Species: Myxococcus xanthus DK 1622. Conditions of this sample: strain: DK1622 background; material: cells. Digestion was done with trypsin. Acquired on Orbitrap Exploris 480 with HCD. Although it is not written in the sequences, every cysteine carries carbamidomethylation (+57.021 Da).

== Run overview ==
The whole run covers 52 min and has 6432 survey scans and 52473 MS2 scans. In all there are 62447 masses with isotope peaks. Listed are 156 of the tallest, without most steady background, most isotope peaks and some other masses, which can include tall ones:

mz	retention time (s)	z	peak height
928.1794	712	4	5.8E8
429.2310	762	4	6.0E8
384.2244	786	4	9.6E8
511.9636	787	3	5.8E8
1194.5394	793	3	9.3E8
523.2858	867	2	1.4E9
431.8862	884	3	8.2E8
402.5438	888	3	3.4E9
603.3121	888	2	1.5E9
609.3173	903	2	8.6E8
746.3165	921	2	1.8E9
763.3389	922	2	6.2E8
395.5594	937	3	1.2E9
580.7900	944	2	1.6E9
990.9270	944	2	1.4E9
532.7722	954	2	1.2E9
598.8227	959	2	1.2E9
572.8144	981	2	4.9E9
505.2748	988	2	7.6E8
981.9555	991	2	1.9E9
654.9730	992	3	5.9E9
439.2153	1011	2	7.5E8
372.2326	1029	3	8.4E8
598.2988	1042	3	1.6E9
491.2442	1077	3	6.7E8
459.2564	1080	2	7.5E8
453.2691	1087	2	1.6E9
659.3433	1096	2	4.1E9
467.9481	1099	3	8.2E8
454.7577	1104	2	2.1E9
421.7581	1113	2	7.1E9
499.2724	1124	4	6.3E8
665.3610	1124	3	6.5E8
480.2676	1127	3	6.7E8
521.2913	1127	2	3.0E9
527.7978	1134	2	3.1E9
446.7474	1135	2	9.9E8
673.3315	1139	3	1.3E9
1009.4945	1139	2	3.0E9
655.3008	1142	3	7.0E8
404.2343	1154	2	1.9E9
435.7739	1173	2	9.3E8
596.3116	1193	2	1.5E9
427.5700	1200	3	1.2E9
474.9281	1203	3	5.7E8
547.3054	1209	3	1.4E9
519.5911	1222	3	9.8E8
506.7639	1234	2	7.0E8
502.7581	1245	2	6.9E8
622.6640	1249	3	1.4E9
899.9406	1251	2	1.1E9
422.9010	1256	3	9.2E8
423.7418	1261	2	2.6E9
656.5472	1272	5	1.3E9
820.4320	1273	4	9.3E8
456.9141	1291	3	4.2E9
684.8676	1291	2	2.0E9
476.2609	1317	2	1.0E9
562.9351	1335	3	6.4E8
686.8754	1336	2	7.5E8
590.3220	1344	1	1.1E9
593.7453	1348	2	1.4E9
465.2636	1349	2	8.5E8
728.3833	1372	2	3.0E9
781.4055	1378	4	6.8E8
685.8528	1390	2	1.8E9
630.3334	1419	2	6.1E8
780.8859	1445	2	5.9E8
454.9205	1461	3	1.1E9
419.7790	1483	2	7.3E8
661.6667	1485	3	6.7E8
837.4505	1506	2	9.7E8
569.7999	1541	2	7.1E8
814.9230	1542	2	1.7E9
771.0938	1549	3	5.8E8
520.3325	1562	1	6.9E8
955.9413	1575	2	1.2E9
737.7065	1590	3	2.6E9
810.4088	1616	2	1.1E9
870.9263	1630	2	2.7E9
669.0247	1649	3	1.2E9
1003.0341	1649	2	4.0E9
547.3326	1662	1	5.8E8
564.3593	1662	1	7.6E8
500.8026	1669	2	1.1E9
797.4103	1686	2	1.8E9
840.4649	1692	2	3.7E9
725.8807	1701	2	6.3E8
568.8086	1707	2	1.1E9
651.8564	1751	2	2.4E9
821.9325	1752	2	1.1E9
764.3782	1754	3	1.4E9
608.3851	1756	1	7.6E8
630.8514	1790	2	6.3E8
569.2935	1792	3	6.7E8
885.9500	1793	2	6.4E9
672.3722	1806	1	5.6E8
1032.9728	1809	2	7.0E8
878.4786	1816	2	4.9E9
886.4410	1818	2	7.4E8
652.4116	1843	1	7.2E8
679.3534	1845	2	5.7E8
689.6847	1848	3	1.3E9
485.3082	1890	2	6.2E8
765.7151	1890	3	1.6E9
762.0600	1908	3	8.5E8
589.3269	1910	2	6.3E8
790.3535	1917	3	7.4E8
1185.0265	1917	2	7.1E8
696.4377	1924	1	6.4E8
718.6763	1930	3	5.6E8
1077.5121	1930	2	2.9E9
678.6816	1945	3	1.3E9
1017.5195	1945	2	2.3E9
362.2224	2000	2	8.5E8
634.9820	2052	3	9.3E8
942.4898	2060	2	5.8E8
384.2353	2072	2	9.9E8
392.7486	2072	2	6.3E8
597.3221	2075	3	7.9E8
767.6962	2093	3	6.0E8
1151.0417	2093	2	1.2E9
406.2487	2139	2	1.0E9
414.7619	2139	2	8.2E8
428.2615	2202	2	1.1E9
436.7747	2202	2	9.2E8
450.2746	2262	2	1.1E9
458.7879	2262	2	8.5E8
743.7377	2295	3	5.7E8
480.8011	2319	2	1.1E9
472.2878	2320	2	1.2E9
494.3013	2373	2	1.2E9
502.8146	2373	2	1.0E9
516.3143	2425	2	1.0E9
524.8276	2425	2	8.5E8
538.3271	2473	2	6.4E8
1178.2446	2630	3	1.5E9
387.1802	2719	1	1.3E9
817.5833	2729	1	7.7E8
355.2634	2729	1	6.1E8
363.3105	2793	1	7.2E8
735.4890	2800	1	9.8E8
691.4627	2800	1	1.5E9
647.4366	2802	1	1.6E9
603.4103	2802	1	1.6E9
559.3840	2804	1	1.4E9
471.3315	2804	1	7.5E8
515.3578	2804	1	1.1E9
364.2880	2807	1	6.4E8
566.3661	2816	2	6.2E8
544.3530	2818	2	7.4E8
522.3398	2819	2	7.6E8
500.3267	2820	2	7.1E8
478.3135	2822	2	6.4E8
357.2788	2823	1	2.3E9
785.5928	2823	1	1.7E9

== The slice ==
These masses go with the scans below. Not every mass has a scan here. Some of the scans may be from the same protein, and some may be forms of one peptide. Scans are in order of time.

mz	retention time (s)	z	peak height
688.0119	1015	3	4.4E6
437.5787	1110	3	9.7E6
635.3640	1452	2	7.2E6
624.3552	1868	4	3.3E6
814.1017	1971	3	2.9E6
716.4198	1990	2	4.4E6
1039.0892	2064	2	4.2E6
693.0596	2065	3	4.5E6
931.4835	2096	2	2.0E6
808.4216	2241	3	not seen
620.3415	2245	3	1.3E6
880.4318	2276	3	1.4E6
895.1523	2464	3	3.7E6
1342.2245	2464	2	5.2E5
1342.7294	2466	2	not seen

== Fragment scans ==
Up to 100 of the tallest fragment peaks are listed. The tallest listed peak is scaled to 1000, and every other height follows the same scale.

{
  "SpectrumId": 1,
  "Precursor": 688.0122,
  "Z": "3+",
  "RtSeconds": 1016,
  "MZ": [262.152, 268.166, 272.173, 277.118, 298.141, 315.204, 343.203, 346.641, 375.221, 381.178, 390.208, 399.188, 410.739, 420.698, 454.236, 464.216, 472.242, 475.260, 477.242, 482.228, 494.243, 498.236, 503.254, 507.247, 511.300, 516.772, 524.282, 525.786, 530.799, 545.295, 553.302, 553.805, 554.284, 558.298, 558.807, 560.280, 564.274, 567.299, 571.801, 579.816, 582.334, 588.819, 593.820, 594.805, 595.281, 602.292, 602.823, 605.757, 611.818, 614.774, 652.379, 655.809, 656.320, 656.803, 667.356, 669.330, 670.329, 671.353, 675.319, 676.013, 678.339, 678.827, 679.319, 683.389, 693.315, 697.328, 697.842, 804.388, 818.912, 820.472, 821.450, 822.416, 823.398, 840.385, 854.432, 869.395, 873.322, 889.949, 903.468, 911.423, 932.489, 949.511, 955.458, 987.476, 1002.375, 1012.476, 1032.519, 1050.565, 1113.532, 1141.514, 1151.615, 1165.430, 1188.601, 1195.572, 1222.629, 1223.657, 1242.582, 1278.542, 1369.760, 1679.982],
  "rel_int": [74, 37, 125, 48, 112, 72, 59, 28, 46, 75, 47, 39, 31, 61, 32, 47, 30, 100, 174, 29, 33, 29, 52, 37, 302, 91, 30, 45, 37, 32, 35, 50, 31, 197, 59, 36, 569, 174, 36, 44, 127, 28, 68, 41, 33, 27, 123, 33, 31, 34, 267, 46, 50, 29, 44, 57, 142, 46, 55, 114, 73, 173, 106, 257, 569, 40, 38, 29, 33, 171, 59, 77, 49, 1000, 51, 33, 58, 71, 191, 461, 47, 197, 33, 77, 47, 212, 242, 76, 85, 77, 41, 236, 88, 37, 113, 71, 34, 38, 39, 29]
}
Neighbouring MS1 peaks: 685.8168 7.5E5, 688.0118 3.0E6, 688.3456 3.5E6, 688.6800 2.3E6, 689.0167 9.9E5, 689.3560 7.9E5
Interpreted peaks: y2 262.152 | y3 390.208 | y4 477.242 | y5 564.274 | y6 693.315 | y7 840.385 | y7^2 420.698 | y8 911.423 | y9 1012.476 | y10 1113.532 | y11 1242.582 | b7 652.379 | b8^2 375.221 | b9 820.472 | b9^2 410.739 | b10 949.511 | b10^2 475.260 | b11 1050.565 | b11^2 525.786 | b12 1151.615 | b13 1222.629 | b13^2 611.818 | y6-18 675.319 | y13-17^2 697.328 | b10-17 932.489 | b11-18^2 516.772 | b12-18^2 567.299 | b13-18^2 602.823 | internal-FE 277.118 | internal-PAE 298.141 | internal-PAET 399.188
Suggested sequence: KLGQGPAPAETTAFESSQSR
How sure: confident, 99%

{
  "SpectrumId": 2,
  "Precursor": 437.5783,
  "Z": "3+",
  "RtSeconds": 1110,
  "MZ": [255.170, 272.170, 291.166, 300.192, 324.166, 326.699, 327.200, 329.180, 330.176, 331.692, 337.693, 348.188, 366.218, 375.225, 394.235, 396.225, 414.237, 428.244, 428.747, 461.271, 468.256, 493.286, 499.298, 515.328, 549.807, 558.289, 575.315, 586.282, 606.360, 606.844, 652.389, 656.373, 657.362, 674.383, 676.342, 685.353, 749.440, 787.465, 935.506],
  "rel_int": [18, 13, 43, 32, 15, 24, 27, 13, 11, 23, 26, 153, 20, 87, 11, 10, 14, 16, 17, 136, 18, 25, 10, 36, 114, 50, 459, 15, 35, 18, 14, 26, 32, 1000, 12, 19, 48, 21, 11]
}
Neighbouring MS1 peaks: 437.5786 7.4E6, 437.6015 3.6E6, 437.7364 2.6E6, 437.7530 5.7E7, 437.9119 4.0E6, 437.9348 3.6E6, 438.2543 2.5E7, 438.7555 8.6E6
Interpreted peaks: y5 515.328 | y6 652.389 | y6^2 326.699 | y7 749.440 | y7^2 375.225 | y9 935.506 | y9^2 468.256
Suggested sequence: VLYGEPHGLVAR
How sure: probable, 90%

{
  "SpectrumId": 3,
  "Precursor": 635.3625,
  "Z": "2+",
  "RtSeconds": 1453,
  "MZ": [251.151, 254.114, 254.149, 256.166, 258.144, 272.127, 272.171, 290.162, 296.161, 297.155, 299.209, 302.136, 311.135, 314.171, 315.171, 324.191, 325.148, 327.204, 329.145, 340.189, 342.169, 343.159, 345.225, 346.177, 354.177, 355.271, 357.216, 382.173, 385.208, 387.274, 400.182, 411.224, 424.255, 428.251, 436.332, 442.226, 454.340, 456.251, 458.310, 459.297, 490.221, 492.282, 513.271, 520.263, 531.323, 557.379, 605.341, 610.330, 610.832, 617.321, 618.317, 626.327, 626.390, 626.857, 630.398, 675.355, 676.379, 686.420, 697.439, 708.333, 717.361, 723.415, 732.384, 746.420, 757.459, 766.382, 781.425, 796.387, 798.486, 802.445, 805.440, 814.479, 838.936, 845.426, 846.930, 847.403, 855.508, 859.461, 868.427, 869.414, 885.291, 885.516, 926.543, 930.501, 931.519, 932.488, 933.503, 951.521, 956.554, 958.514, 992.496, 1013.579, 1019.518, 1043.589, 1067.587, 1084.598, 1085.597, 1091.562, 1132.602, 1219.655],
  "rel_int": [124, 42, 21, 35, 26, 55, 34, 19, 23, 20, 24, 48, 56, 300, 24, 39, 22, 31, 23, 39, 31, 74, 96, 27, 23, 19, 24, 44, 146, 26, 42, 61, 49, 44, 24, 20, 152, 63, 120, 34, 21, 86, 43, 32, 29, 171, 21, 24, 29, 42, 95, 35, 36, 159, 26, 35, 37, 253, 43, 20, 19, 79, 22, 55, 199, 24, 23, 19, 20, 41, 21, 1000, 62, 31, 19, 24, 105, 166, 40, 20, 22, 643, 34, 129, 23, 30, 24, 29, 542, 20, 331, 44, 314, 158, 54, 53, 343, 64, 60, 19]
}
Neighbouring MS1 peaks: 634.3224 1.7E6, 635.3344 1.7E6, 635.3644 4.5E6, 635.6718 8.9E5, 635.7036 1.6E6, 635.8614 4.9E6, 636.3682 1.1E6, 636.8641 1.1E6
Interpreted peaks: y3 345.225 | y4 458.310 | y5 557.379 | y6 686.420 | y7 757.459 | y8 814.479 | y9 885.516 | y10 956.554 | y11 1085.597 | b3 314.171 | b4 385.208 | b5 456.251 | b6 513.271 | y11-18 1067.587 | b3-18 296.161 | a4 357.216 | a5 428.251 | internal-EAA-18 254.114 | internal-EAA 272.127 | internal-EAAG 329.145
Suggested sequence: ALEAAGAEVLVAR
How sure: confident, 99%
Further peaks fit a co-eluting peptide: ALASAGTAGALLPR (2+), giving b3 256.166 | y2 272.171 | y7 697.439 | y8 798.486 | y9 855.508 | y10 926.543 | y11 1013.579

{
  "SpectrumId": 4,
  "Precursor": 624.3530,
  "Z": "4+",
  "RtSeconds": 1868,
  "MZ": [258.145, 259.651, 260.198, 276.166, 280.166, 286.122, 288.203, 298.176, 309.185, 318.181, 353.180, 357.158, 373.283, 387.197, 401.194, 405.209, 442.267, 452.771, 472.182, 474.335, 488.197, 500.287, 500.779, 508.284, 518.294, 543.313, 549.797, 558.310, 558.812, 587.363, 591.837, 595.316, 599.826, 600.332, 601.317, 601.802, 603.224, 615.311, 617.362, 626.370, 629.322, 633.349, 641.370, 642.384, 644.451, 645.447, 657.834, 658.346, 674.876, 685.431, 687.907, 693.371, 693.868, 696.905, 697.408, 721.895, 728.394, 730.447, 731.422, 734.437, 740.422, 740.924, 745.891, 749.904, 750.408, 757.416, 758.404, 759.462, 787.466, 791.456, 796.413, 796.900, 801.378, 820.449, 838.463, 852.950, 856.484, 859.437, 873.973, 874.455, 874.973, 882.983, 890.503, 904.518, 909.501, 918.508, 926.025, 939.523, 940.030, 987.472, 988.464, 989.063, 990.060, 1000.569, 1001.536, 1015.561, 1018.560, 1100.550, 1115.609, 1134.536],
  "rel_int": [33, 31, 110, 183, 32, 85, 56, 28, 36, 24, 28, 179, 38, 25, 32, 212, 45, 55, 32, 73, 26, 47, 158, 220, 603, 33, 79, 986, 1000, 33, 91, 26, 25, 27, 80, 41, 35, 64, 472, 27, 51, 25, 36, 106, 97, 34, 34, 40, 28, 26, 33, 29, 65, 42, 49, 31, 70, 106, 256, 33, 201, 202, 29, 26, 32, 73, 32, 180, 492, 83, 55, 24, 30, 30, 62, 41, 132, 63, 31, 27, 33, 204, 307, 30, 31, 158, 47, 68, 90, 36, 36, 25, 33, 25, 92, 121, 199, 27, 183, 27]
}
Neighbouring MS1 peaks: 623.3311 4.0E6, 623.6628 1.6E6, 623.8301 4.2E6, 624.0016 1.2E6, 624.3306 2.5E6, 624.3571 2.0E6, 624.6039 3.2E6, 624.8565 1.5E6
Interpreted peaks: y2 276.166 | y3 405.209 | y4 518.294 | y4^2 259.651 | y5 617.362 | y5^2 309.185 | y6 730.447 | y7 787.466 | y8 918.508 | y9 1015.561 | y9^2 508.284 | b4 442.267 | b5 543.313 | b6 642.384 | b7 757.416 | b8 856.484 | b11^2 591.837 | b13^2 696.905 | b14^2 740.422 | b17^2 882.983 | b18^2 939.523 | b19^2 989.063 | b20^3 697.408 | y3-18 387.197 | y4-18 500.287 | y5-17 600.332 | y11-17^2 599.826 | y19-17^2 1018.560 | b8-18 838.463 | b13-18^2 687.907 | b14-18^2 731.422 | b17-18^2 873.973 | internal-PLS-18 280.166 | internal-PMG 286.122 | internal-PLS 298.176 | b14^2 isotope 740.924 | b18^2 isotope 940.030
Suggested sequence: LKAETVDVKPTPLSPMGLVLETR
How sure: confident, 99%

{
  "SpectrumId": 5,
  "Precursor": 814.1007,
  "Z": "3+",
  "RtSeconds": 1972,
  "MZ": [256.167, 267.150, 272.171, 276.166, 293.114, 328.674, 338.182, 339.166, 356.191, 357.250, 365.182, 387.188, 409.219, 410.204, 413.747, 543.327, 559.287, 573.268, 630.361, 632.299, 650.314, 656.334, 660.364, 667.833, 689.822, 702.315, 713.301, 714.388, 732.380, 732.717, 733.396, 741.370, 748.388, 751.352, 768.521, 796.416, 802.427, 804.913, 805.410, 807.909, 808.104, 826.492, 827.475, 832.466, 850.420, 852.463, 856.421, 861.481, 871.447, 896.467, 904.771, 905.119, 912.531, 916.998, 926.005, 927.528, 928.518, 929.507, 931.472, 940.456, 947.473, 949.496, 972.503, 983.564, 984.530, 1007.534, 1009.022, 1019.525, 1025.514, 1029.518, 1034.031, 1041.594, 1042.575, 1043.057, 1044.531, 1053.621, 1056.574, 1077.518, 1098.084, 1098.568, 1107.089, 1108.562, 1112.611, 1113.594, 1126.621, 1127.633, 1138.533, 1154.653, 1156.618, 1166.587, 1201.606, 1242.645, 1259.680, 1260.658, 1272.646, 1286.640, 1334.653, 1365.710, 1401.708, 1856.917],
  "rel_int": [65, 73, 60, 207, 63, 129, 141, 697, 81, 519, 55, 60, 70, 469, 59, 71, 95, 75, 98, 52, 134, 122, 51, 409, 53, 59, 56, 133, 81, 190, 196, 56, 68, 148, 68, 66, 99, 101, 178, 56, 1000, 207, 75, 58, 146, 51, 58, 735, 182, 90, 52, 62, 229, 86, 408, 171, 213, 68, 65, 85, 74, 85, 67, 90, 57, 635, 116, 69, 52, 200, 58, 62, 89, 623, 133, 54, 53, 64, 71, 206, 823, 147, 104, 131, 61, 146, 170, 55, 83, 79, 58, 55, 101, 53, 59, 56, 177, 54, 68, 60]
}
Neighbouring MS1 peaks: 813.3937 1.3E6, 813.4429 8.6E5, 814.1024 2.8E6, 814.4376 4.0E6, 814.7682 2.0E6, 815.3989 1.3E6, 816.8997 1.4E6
Interpreted peaks: y3 357.250 | y4 543.327 | y4^2 272.171 | y5 630.361 | y7 826.492 | y7^2 413.747 | y8 927.528 | y9 1042.575 | y10 1113.594 | y11 1242.645 | y15^2 861.481 | y16^2 926.005 | y17^2 1007.534 | y18^2 1043.057 | y19^2 1107.089 | y20^2 1156.618 | b3 356.191 | b14^2 807.909 | b15^2 856.421 | b17^2 949.496 | y9-17 1025.514 | y15-18^2 852.463 | y16-18^2 916.998 | y19-18^2 1098.084 | y19-17^2 1098.568 | b3-18 338.182 | b3-17 339.166 | b4-18 409.219 | b4-17 410.204 | b5-17 573.268 | b6-17 702.315 | b13-18^2 748.388 | b18-17^2 1034.031 | precursor-18^3 808.104 | internal-YE 293.114
Suggested sequence: QVQAYEPLRIEADTPVSWPLK
How sure: confident, 99%

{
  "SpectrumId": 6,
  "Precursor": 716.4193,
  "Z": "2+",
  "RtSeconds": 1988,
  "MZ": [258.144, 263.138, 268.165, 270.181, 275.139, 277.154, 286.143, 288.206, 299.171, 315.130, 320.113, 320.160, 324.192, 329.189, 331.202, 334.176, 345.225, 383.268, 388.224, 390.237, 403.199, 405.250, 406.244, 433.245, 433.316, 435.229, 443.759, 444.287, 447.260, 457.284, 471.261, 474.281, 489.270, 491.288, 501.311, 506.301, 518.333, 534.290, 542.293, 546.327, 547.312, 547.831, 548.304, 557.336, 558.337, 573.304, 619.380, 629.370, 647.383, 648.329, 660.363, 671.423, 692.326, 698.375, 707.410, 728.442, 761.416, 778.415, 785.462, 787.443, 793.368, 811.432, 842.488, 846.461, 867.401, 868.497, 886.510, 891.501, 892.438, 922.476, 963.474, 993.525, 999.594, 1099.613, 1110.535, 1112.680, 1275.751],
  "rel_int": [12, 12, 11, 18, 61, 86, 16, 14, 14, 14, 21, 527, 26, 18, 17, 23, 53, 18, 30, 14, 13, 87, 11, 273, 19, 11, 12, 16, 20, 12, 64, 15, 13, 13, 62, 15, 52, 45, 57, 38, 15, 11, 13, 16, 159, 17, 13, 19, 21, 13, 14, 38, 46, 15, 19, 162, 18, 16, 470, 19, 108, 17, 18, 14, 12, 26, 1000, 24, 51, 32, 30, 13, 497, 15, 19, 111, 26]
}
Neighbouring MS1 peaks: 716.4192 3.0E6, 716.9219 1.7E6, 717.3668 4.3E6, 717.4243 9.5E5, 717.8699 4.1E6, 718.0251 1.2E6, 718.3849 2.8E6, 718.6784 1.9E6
Interpreted peaks: y2 288.206 | y3 345.225 | y5 501.311 | y6 558.337 | y7 671.423 | y8 728.442 | y9 785.462 | y10 886.510 | y10^2 443.759 | y11 999.594 | y12 1112.680 | y13 1275.751 | b3 320.160 | b4 433.245 | b5 546.327 | b6 647.383 | b8 761.416 | y10-18 868.497 | b6-18 629.370 | a4 405.250 | a5 518.333 | a6 619.380 | precursor-18^2 707.410 | internal-VY 263.138 | internal-VGL 270.181 | internal-YL 277.154 | internal-YLI 390.237 | internal-YLIT 491.288
Suggested sequence: GVYLITGGLGGVGLR
How sure: confident, 99%

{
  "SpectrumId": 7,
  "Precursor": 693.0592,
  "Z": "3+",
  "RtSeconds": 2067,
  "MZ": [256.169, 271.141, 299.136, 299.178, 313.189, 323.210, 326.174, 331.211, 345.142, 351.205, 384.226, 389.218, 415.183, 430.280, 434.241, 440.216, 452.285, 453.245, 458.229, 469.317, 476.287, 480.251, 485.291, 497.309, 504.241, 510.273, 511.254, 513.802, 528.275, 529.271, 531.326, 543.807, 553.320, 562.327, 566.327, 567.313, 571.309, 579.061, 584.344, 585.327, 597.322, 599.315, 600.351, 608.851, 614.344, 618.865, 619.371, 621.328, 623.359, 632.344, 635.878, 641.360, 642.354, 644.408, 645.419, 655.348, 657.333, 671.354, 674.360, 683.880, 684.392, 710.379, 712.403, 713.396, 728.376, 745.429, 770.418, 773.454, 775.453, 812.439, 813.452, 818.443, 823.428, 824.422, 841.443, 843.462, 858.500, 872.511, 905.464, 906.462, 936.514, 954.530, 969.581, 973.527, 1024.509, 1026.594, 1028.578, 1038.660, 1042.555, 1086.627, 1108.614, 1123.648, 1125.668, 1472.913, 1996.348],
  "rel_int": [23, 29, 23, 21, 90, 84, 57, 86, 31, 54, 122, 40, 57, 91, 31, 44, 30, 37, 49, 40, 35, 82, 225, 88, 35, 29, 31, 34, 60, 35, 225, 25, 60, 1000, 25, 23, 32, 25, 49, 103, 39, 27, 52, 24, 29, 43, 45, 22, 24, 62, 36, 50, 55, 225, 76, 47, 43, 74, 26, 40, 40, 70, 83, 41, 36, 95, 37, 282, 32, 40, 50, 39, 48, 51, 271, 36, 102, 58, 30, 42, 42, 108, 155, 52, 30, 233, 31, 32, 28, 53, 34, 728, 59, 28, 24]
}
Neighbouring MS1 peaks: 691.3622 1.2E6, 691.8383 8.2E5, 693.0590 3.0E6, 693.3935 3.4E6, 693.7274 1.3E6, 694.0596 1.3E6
Interpreted peaks: y3 331.211 | y4 430.280 | y5 531.326 | y6 644.408 | y7 773.454 | y8 872.511 | y9 969.581 | y9^2 485.291 | y10 1026.594 | y10^2 513.802 | y11 1123.648 | y11^2 562.327 | y12^2 618.865 | b3 313.189 | b4 384.226 | b5 497.309 | b6 584.344 | b7 641.360 | b8 712.403 | b9 841.443 | b10 954.530 | b12 1108.614 | y9-18^2 476.287 | y11-18^2 553.320 | y20-18^2 973.527 | b6-18 566.327 | b6-17 567.313 | b7-18 623.359 | b9-18 823.428 | b9-17 824.422 | b10-18 936.514 | a5 469.317 | a9 813.452 | internal-AQA 271.141 | internal-PVE 326.174 | internal-SGAE 345.142 | internal-PGPV 351.205 | y12^2 isotope 619.371
Suggested sequence: LAQALSGAELPGPVELTVVGR
How sure: confident, 99%

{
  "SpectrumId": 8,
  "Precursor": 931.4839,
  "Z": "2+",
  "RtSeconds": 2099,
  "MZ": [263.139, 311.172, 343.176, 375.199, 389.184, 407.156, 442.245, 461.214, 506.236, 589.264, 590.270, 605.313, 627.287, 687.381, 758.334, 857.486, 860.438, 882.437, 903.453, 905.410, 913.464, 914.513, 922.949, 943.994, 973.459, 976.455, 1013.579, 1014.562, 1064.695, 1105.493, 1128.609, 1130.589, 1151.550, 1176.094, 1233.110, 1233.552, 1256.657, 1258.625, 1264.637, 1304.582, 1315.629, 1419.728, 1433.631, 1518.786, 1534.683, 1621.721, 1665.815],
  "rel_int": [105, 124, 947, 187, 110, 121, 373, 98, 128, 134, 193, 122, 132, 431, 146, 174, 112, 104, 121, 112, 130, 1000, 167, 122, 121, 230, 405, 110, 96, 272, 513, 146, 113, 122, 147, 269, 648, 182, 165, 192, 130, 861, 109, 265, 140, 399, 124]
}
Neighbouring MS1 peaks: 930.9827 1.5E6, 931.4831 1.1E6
Interpreted peaks: y3 375.199 | y7 687.381 | y9 857.486 | y10 914.513 | y11 1013.579 | y12 1128.609 | y13 1256.657 | y14 1419.728 | y15 1518.786 | b3 343.176 | b4 442.245 | b5 605.313 | internal-VY 263.139 | internal-YQD 407.156
Suggested sequence: GWVVYQDVGGLGAALAER with an M+1 precursor
How sure: confident, 99%

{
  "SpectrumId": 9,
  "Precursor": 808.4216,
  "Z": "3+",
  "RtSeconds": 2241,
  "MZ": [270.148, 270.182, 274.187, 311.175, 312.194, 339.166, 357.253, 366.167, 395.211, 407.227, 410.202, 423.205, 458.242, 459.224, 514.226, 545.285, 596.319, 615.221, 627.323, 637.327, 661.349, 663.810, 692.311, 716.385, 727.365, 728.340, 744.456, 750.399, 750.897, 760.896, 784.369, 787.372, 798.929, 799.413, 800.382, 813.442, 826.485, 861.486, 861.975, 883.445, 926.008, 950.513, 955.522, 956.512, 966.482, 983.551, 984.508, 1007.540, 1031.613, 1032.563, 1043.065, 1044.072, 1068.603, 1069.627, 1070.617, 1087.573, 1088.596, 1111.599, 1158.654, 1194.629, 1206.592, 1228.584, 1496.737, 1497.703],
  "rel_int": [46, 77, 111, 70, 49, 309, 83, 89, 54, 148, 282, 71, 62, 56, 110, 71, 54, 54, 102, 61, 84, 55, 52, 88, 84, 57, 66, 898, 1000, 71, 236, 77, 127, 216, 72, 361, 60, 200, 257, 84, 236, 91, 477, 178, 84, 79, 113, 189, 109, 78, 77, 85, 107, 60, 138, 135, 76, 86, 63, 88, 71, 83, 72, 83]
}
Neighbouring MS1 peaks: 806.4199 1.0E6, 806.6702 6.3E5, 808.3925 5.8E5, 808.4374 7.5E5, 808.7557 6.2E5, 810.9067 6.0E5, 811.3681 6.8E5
Compared with scan 5, the neutral mass is about 17.04 Da lighter. Shared peaks include that scan's y3, y7, y15^2, y16^2, y17^2 and y18^2.
Interpreted peaks: y3 357.253 | y7 826.485 | y15^2 861.486 | y16^2 926.008 | y17^2 1007.540 | y18^2 1043.065 | b3 339.166 | b4 410.202 | b13 1496.737 | a3 311.175
Suggested sequence: [Gln->pyro-Glu]-QVQAYEPLRIEADTPVSWPLK
How sure: probable, 90%
Further peaks fit a co-eluting peptide: AVVMGMTDPPPMPLTVGGFYNAR (3+), giving b3 270.182 | b5 458.242 | y8 883.445 | y11 1194.629

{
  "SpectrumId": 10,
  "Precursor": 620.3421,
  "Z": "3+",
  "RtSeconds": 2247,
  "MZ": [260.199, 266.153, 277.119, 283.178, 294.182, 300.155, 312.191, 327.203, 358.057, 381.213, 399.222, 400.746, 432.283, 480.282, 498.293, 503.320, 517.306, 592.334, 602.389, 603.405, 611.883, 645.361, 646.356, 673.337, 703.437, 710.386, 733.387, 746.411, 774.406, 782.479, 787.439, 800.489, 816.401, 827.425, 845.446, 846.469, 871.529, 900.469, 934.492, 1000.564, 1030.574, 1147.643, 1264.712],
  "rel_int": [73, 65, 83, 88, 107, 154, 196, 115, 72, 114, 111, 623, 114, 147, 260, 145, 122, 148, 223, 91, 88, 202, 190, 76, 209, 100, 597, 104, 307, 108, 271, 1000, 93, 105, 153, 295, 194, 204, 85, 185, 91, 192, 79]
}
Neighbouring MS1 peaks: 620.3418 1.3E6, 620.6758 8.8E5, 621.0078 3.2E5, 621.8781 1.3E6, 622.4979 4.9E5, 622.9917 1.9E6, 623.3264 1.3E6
Interpreted peaks: y4 432.283 | y5 503.320 | y6 602.389 | y7 703.437 | y8 800.489 | y8^2 400.746 | y9 871.529 | y10 1000.564 | y11 1147.643 | y8-18 782.479 | internal-PLT-18 294.182 | internal-PLT 312.191 | internal-PLTS 399.222 | internal-PLTSV 498.293 | internal-PLTSVF 645.361
Suggested sequence: DVPLTSVFEAPTVATLAK
How sure: probable, 90%

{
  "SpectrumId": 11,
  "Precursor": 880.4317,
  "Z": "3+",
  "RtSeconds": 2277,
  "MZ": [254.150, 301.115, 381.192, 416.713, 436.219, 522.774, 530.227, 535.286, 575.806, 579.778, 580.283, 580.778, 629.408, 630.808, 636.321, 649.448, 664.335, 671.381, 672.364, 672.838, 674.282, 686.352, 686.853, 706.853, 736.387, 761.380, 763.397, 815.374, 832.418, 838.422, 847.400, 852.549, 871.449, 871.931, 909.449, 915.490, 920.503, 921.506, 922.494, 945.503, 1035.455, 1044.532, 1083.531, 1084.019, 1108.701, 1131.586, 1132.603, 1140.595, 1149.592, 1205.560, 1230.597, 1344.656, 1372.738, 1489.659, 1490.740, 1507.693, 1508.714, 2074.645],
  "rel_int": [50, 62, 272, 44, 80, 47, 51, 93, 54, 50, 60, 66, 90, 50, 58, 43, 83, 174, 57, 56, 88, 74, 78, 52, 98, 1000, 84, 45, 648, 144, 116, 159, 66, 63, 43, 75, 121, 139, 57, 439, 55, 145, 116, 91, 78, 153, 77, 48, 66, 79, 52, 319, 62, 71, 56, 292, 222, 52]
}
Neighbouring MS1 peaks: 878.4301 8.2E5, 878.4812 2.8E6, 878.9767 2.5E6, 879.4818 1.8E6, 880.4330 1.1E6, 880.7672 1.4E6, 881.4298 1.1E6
Interpreted peaks: y4 436.219 | y5 535.286 | y6 664.335 | y7 761.380 | y7^2 381.192 | y8 832.418 | y8^2 416.713 | y9 945.503 | y10 1131.586 | b6 671.381 | b8 915.490 | b9 1044.532 | b12 1344.656 | b13 1507.693 | internal-GQD 301.115 | internal-PFEGQD 674.282
Suggested sequence: VPLPTYPFEGQDYWLAPEVSSSR with an M+1 precursor
How sure: confident, 98%

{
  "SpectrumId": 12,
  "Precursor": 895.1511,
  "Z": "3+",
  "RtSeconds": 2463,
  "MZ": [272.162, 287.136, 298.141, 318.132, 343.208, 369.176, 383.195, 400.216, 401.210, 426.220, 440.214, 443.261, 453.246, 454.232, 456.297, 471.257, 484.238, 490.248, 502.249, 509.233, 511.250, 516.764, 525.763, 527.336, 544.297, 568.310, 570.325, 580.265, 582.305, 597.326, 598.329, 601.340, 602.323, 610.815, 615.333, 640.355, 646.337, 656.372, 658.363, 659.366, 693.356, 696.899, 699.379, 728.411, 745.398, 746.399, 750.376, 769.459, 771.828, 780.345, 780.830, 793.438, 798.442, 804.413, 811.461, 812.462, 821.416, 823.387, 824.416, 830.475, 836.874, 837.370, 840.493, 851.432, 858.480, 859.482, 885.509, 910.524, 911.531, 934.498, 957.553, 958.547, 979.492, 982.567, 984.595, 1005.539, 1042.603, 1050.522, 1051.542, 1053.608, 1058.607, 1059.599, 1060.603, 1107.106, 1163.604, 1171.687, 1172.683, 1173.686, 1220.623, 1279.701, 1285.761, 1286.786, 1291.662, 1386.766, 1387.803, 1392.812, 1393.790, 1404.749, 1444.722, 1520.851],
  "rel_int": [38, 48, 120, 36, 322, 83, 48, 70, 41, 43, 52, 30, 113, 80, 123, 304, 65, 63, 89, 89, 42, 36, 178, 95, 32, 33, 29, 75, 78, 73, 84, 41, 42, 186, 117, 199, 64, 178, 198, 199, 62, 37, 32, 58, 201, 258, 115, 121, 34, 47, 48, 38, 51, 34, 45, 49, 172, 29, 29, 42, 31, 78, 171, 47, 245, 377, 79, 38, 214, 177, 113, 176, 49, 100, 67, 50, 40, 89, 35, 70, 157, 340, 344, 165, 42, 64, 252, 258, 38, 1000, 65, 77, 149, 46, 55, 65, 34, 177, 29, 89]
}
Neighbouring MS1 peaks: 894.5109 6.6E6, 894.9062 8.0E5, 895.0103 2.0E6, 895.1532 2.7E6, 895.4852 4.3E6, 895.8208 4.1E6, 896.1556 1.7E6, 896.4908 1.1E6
Interpreted peaks: y3 343.208 | y4 456.297 | y5 527.336 | y6 656.372 | y7 769.459 | y8 840.493 | y9 911.531 | y10 982.567 | y11 1053.608 | y13 1279.701 | y13^2 640.355 | y14^2 696.899 | y16 1520.851 | y23^2 1107.106 | b3 287.136 | b4 400.216 | b5 471.257 | b6 568.310 | b9 851.432 | b10 979.492 | b11 1050.522 | b12 1163.604 | b13 1220.623 | b14 1291.662 | b15 1404.749 | b4-17 383.195 | b5-18 453.246 | b5-17 454.232 | a5 443.261 | internal-SAL 272.162 | internal-PEA 298.141 | internal-PEAA 369.176 | internal-PEAAA 440.214 | internal-PPDAQ 509.233 | internal-PEAAAA 511.250
Suggested sequence: QSALAPPDAQALGALPEAAAALEALPAR
How sure: confident, 98%

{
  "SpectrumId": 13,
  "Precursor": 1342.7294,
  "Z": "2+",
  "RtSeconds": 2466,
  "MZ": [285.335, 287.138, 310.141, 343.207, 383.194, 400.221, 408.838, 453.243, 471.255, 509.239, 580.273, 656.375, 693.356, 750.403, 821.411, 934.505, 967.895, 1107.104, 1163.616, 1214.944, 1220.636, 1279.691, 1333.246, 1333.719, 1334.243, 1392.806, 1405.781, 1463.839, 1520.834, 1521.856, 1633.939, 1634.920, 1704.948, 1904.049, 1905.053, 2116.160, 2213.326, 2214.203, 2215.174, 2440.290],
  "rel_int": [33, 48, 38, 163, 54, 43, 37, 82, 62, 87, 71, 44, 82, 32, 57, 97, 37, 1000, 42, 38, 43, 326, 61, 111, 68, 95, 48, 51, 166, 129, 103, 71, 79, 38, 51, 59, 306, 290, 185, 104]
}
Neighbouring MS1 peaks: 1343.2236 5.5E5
Interpreted peaks: y3 343.207 | y6 656.375 | y13 1279.691 | y14 1392.806 | y15 1463.839 | y16 1520.834 | y17 1633.939 | y18 1704.948 | y20 1904.049 | y22 2116.160 | y23^2 1107.104 | b3 287.138 | b4 400.221 | b5 471.255 | b12 1163.616 | b13 1220.636 | b4-17 383.194 | b5-18 453.243 | precursor-18^2 1333.246 | precursor-17^2 1333.719 | internal-PPD 310.141 | internal-PPDAQ 509.239 | internal-PPDAQA 580.273 | y20 isotope 1905.053
Suggested sequence: QSALAPPDAQALGALPEAAAALEALPAR with an M+1 precursor
How sure: probable, 90%

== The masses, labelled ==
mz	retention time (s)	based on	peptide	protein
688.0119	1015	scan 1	KLGQGPAPAETTAFESSQSR	Polyketide synthase type I (Q1D6B6)
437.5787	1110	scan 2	VLYGEPHGLVAR	Methyltransferase, RsmB/NOP family (Q1D976)
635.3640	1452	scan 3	ALEAAGAEVLVAR	Polyketide synthase type I (Q1D6B6)
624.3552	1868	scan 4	LKAETVDVKPTPLSPMGLVLETR	Methyltransferase, RsmB/NOP family (Q1D976)
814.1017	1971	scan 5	QVQAYEPLRIEADTPVSWPLK	Polyketide synthase type I (Q1D6B6)
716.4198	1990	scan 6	GVYLITGGLGGVGLR	Polyketide synthase type I (Q1D6B6)
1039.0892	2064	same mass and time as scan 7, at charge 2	LAQALSGAELPGPVELTVVGR	Polyketide synthase type I (Q1D6B6)
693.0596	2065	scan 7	LAQALSGAELPGPVELTVVGR	Polyketide synthase type I (Q1D6B6)
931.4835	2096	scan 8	GWVVYQDVGGLGAALAER with an M+1 precursor	Polyketide synthase type I (Q1D6B6)
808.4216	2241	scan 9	[Gln->pyro-Glu]-QVQAYEPLRIEADTPVSWPLK	Polyketide synthase type I (Q1D6B6)
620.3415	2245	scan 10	DVPLTSVFEAPTVATLAK	Polyketide synthase type I (Q1D6B6)
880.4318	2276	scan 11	VPLPTYPFEGQDYWLAPEVSSSR with an M+1 precursor	Polyketide synthase type I (Q1D6B6)
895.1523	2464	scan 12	QSALAPPDAQALGALPEAAAALEALPAR	Methyltransferase, RsmB/NOP family (Q1D976)
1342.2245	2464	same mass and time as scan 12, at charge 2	QSALAPPDAQALGALPEAAAALEALPAR	Methyltransferase, RsmB/NOP family (Q1D976)
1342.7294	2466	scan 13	QSALAPPDAQALGALPEAAAALEALPAR with an M+1 precursor	Methyltransferase, RsmB/NOP family (Q1D976)

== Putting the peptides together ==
- Scans 1, 3, 5, 6, 7, 8, 9, 10 and 11: 8 peptides of Polyketide synthase type I (MXAN_3620, Q1D6B6). These scans cover residues 874-896, 932-949, 1028-1048, 1116-1136, 1139-1153, 1188-1200 and 1458-1495 of its 1507 residues.
- Scans 2, 4, 12 and 13: 3 peptides of Methyltransferase, RsmB/NOP family (MXAN_2578, Q1D976). These scans cover residues 124-163 and 219-241 of its 472 residues.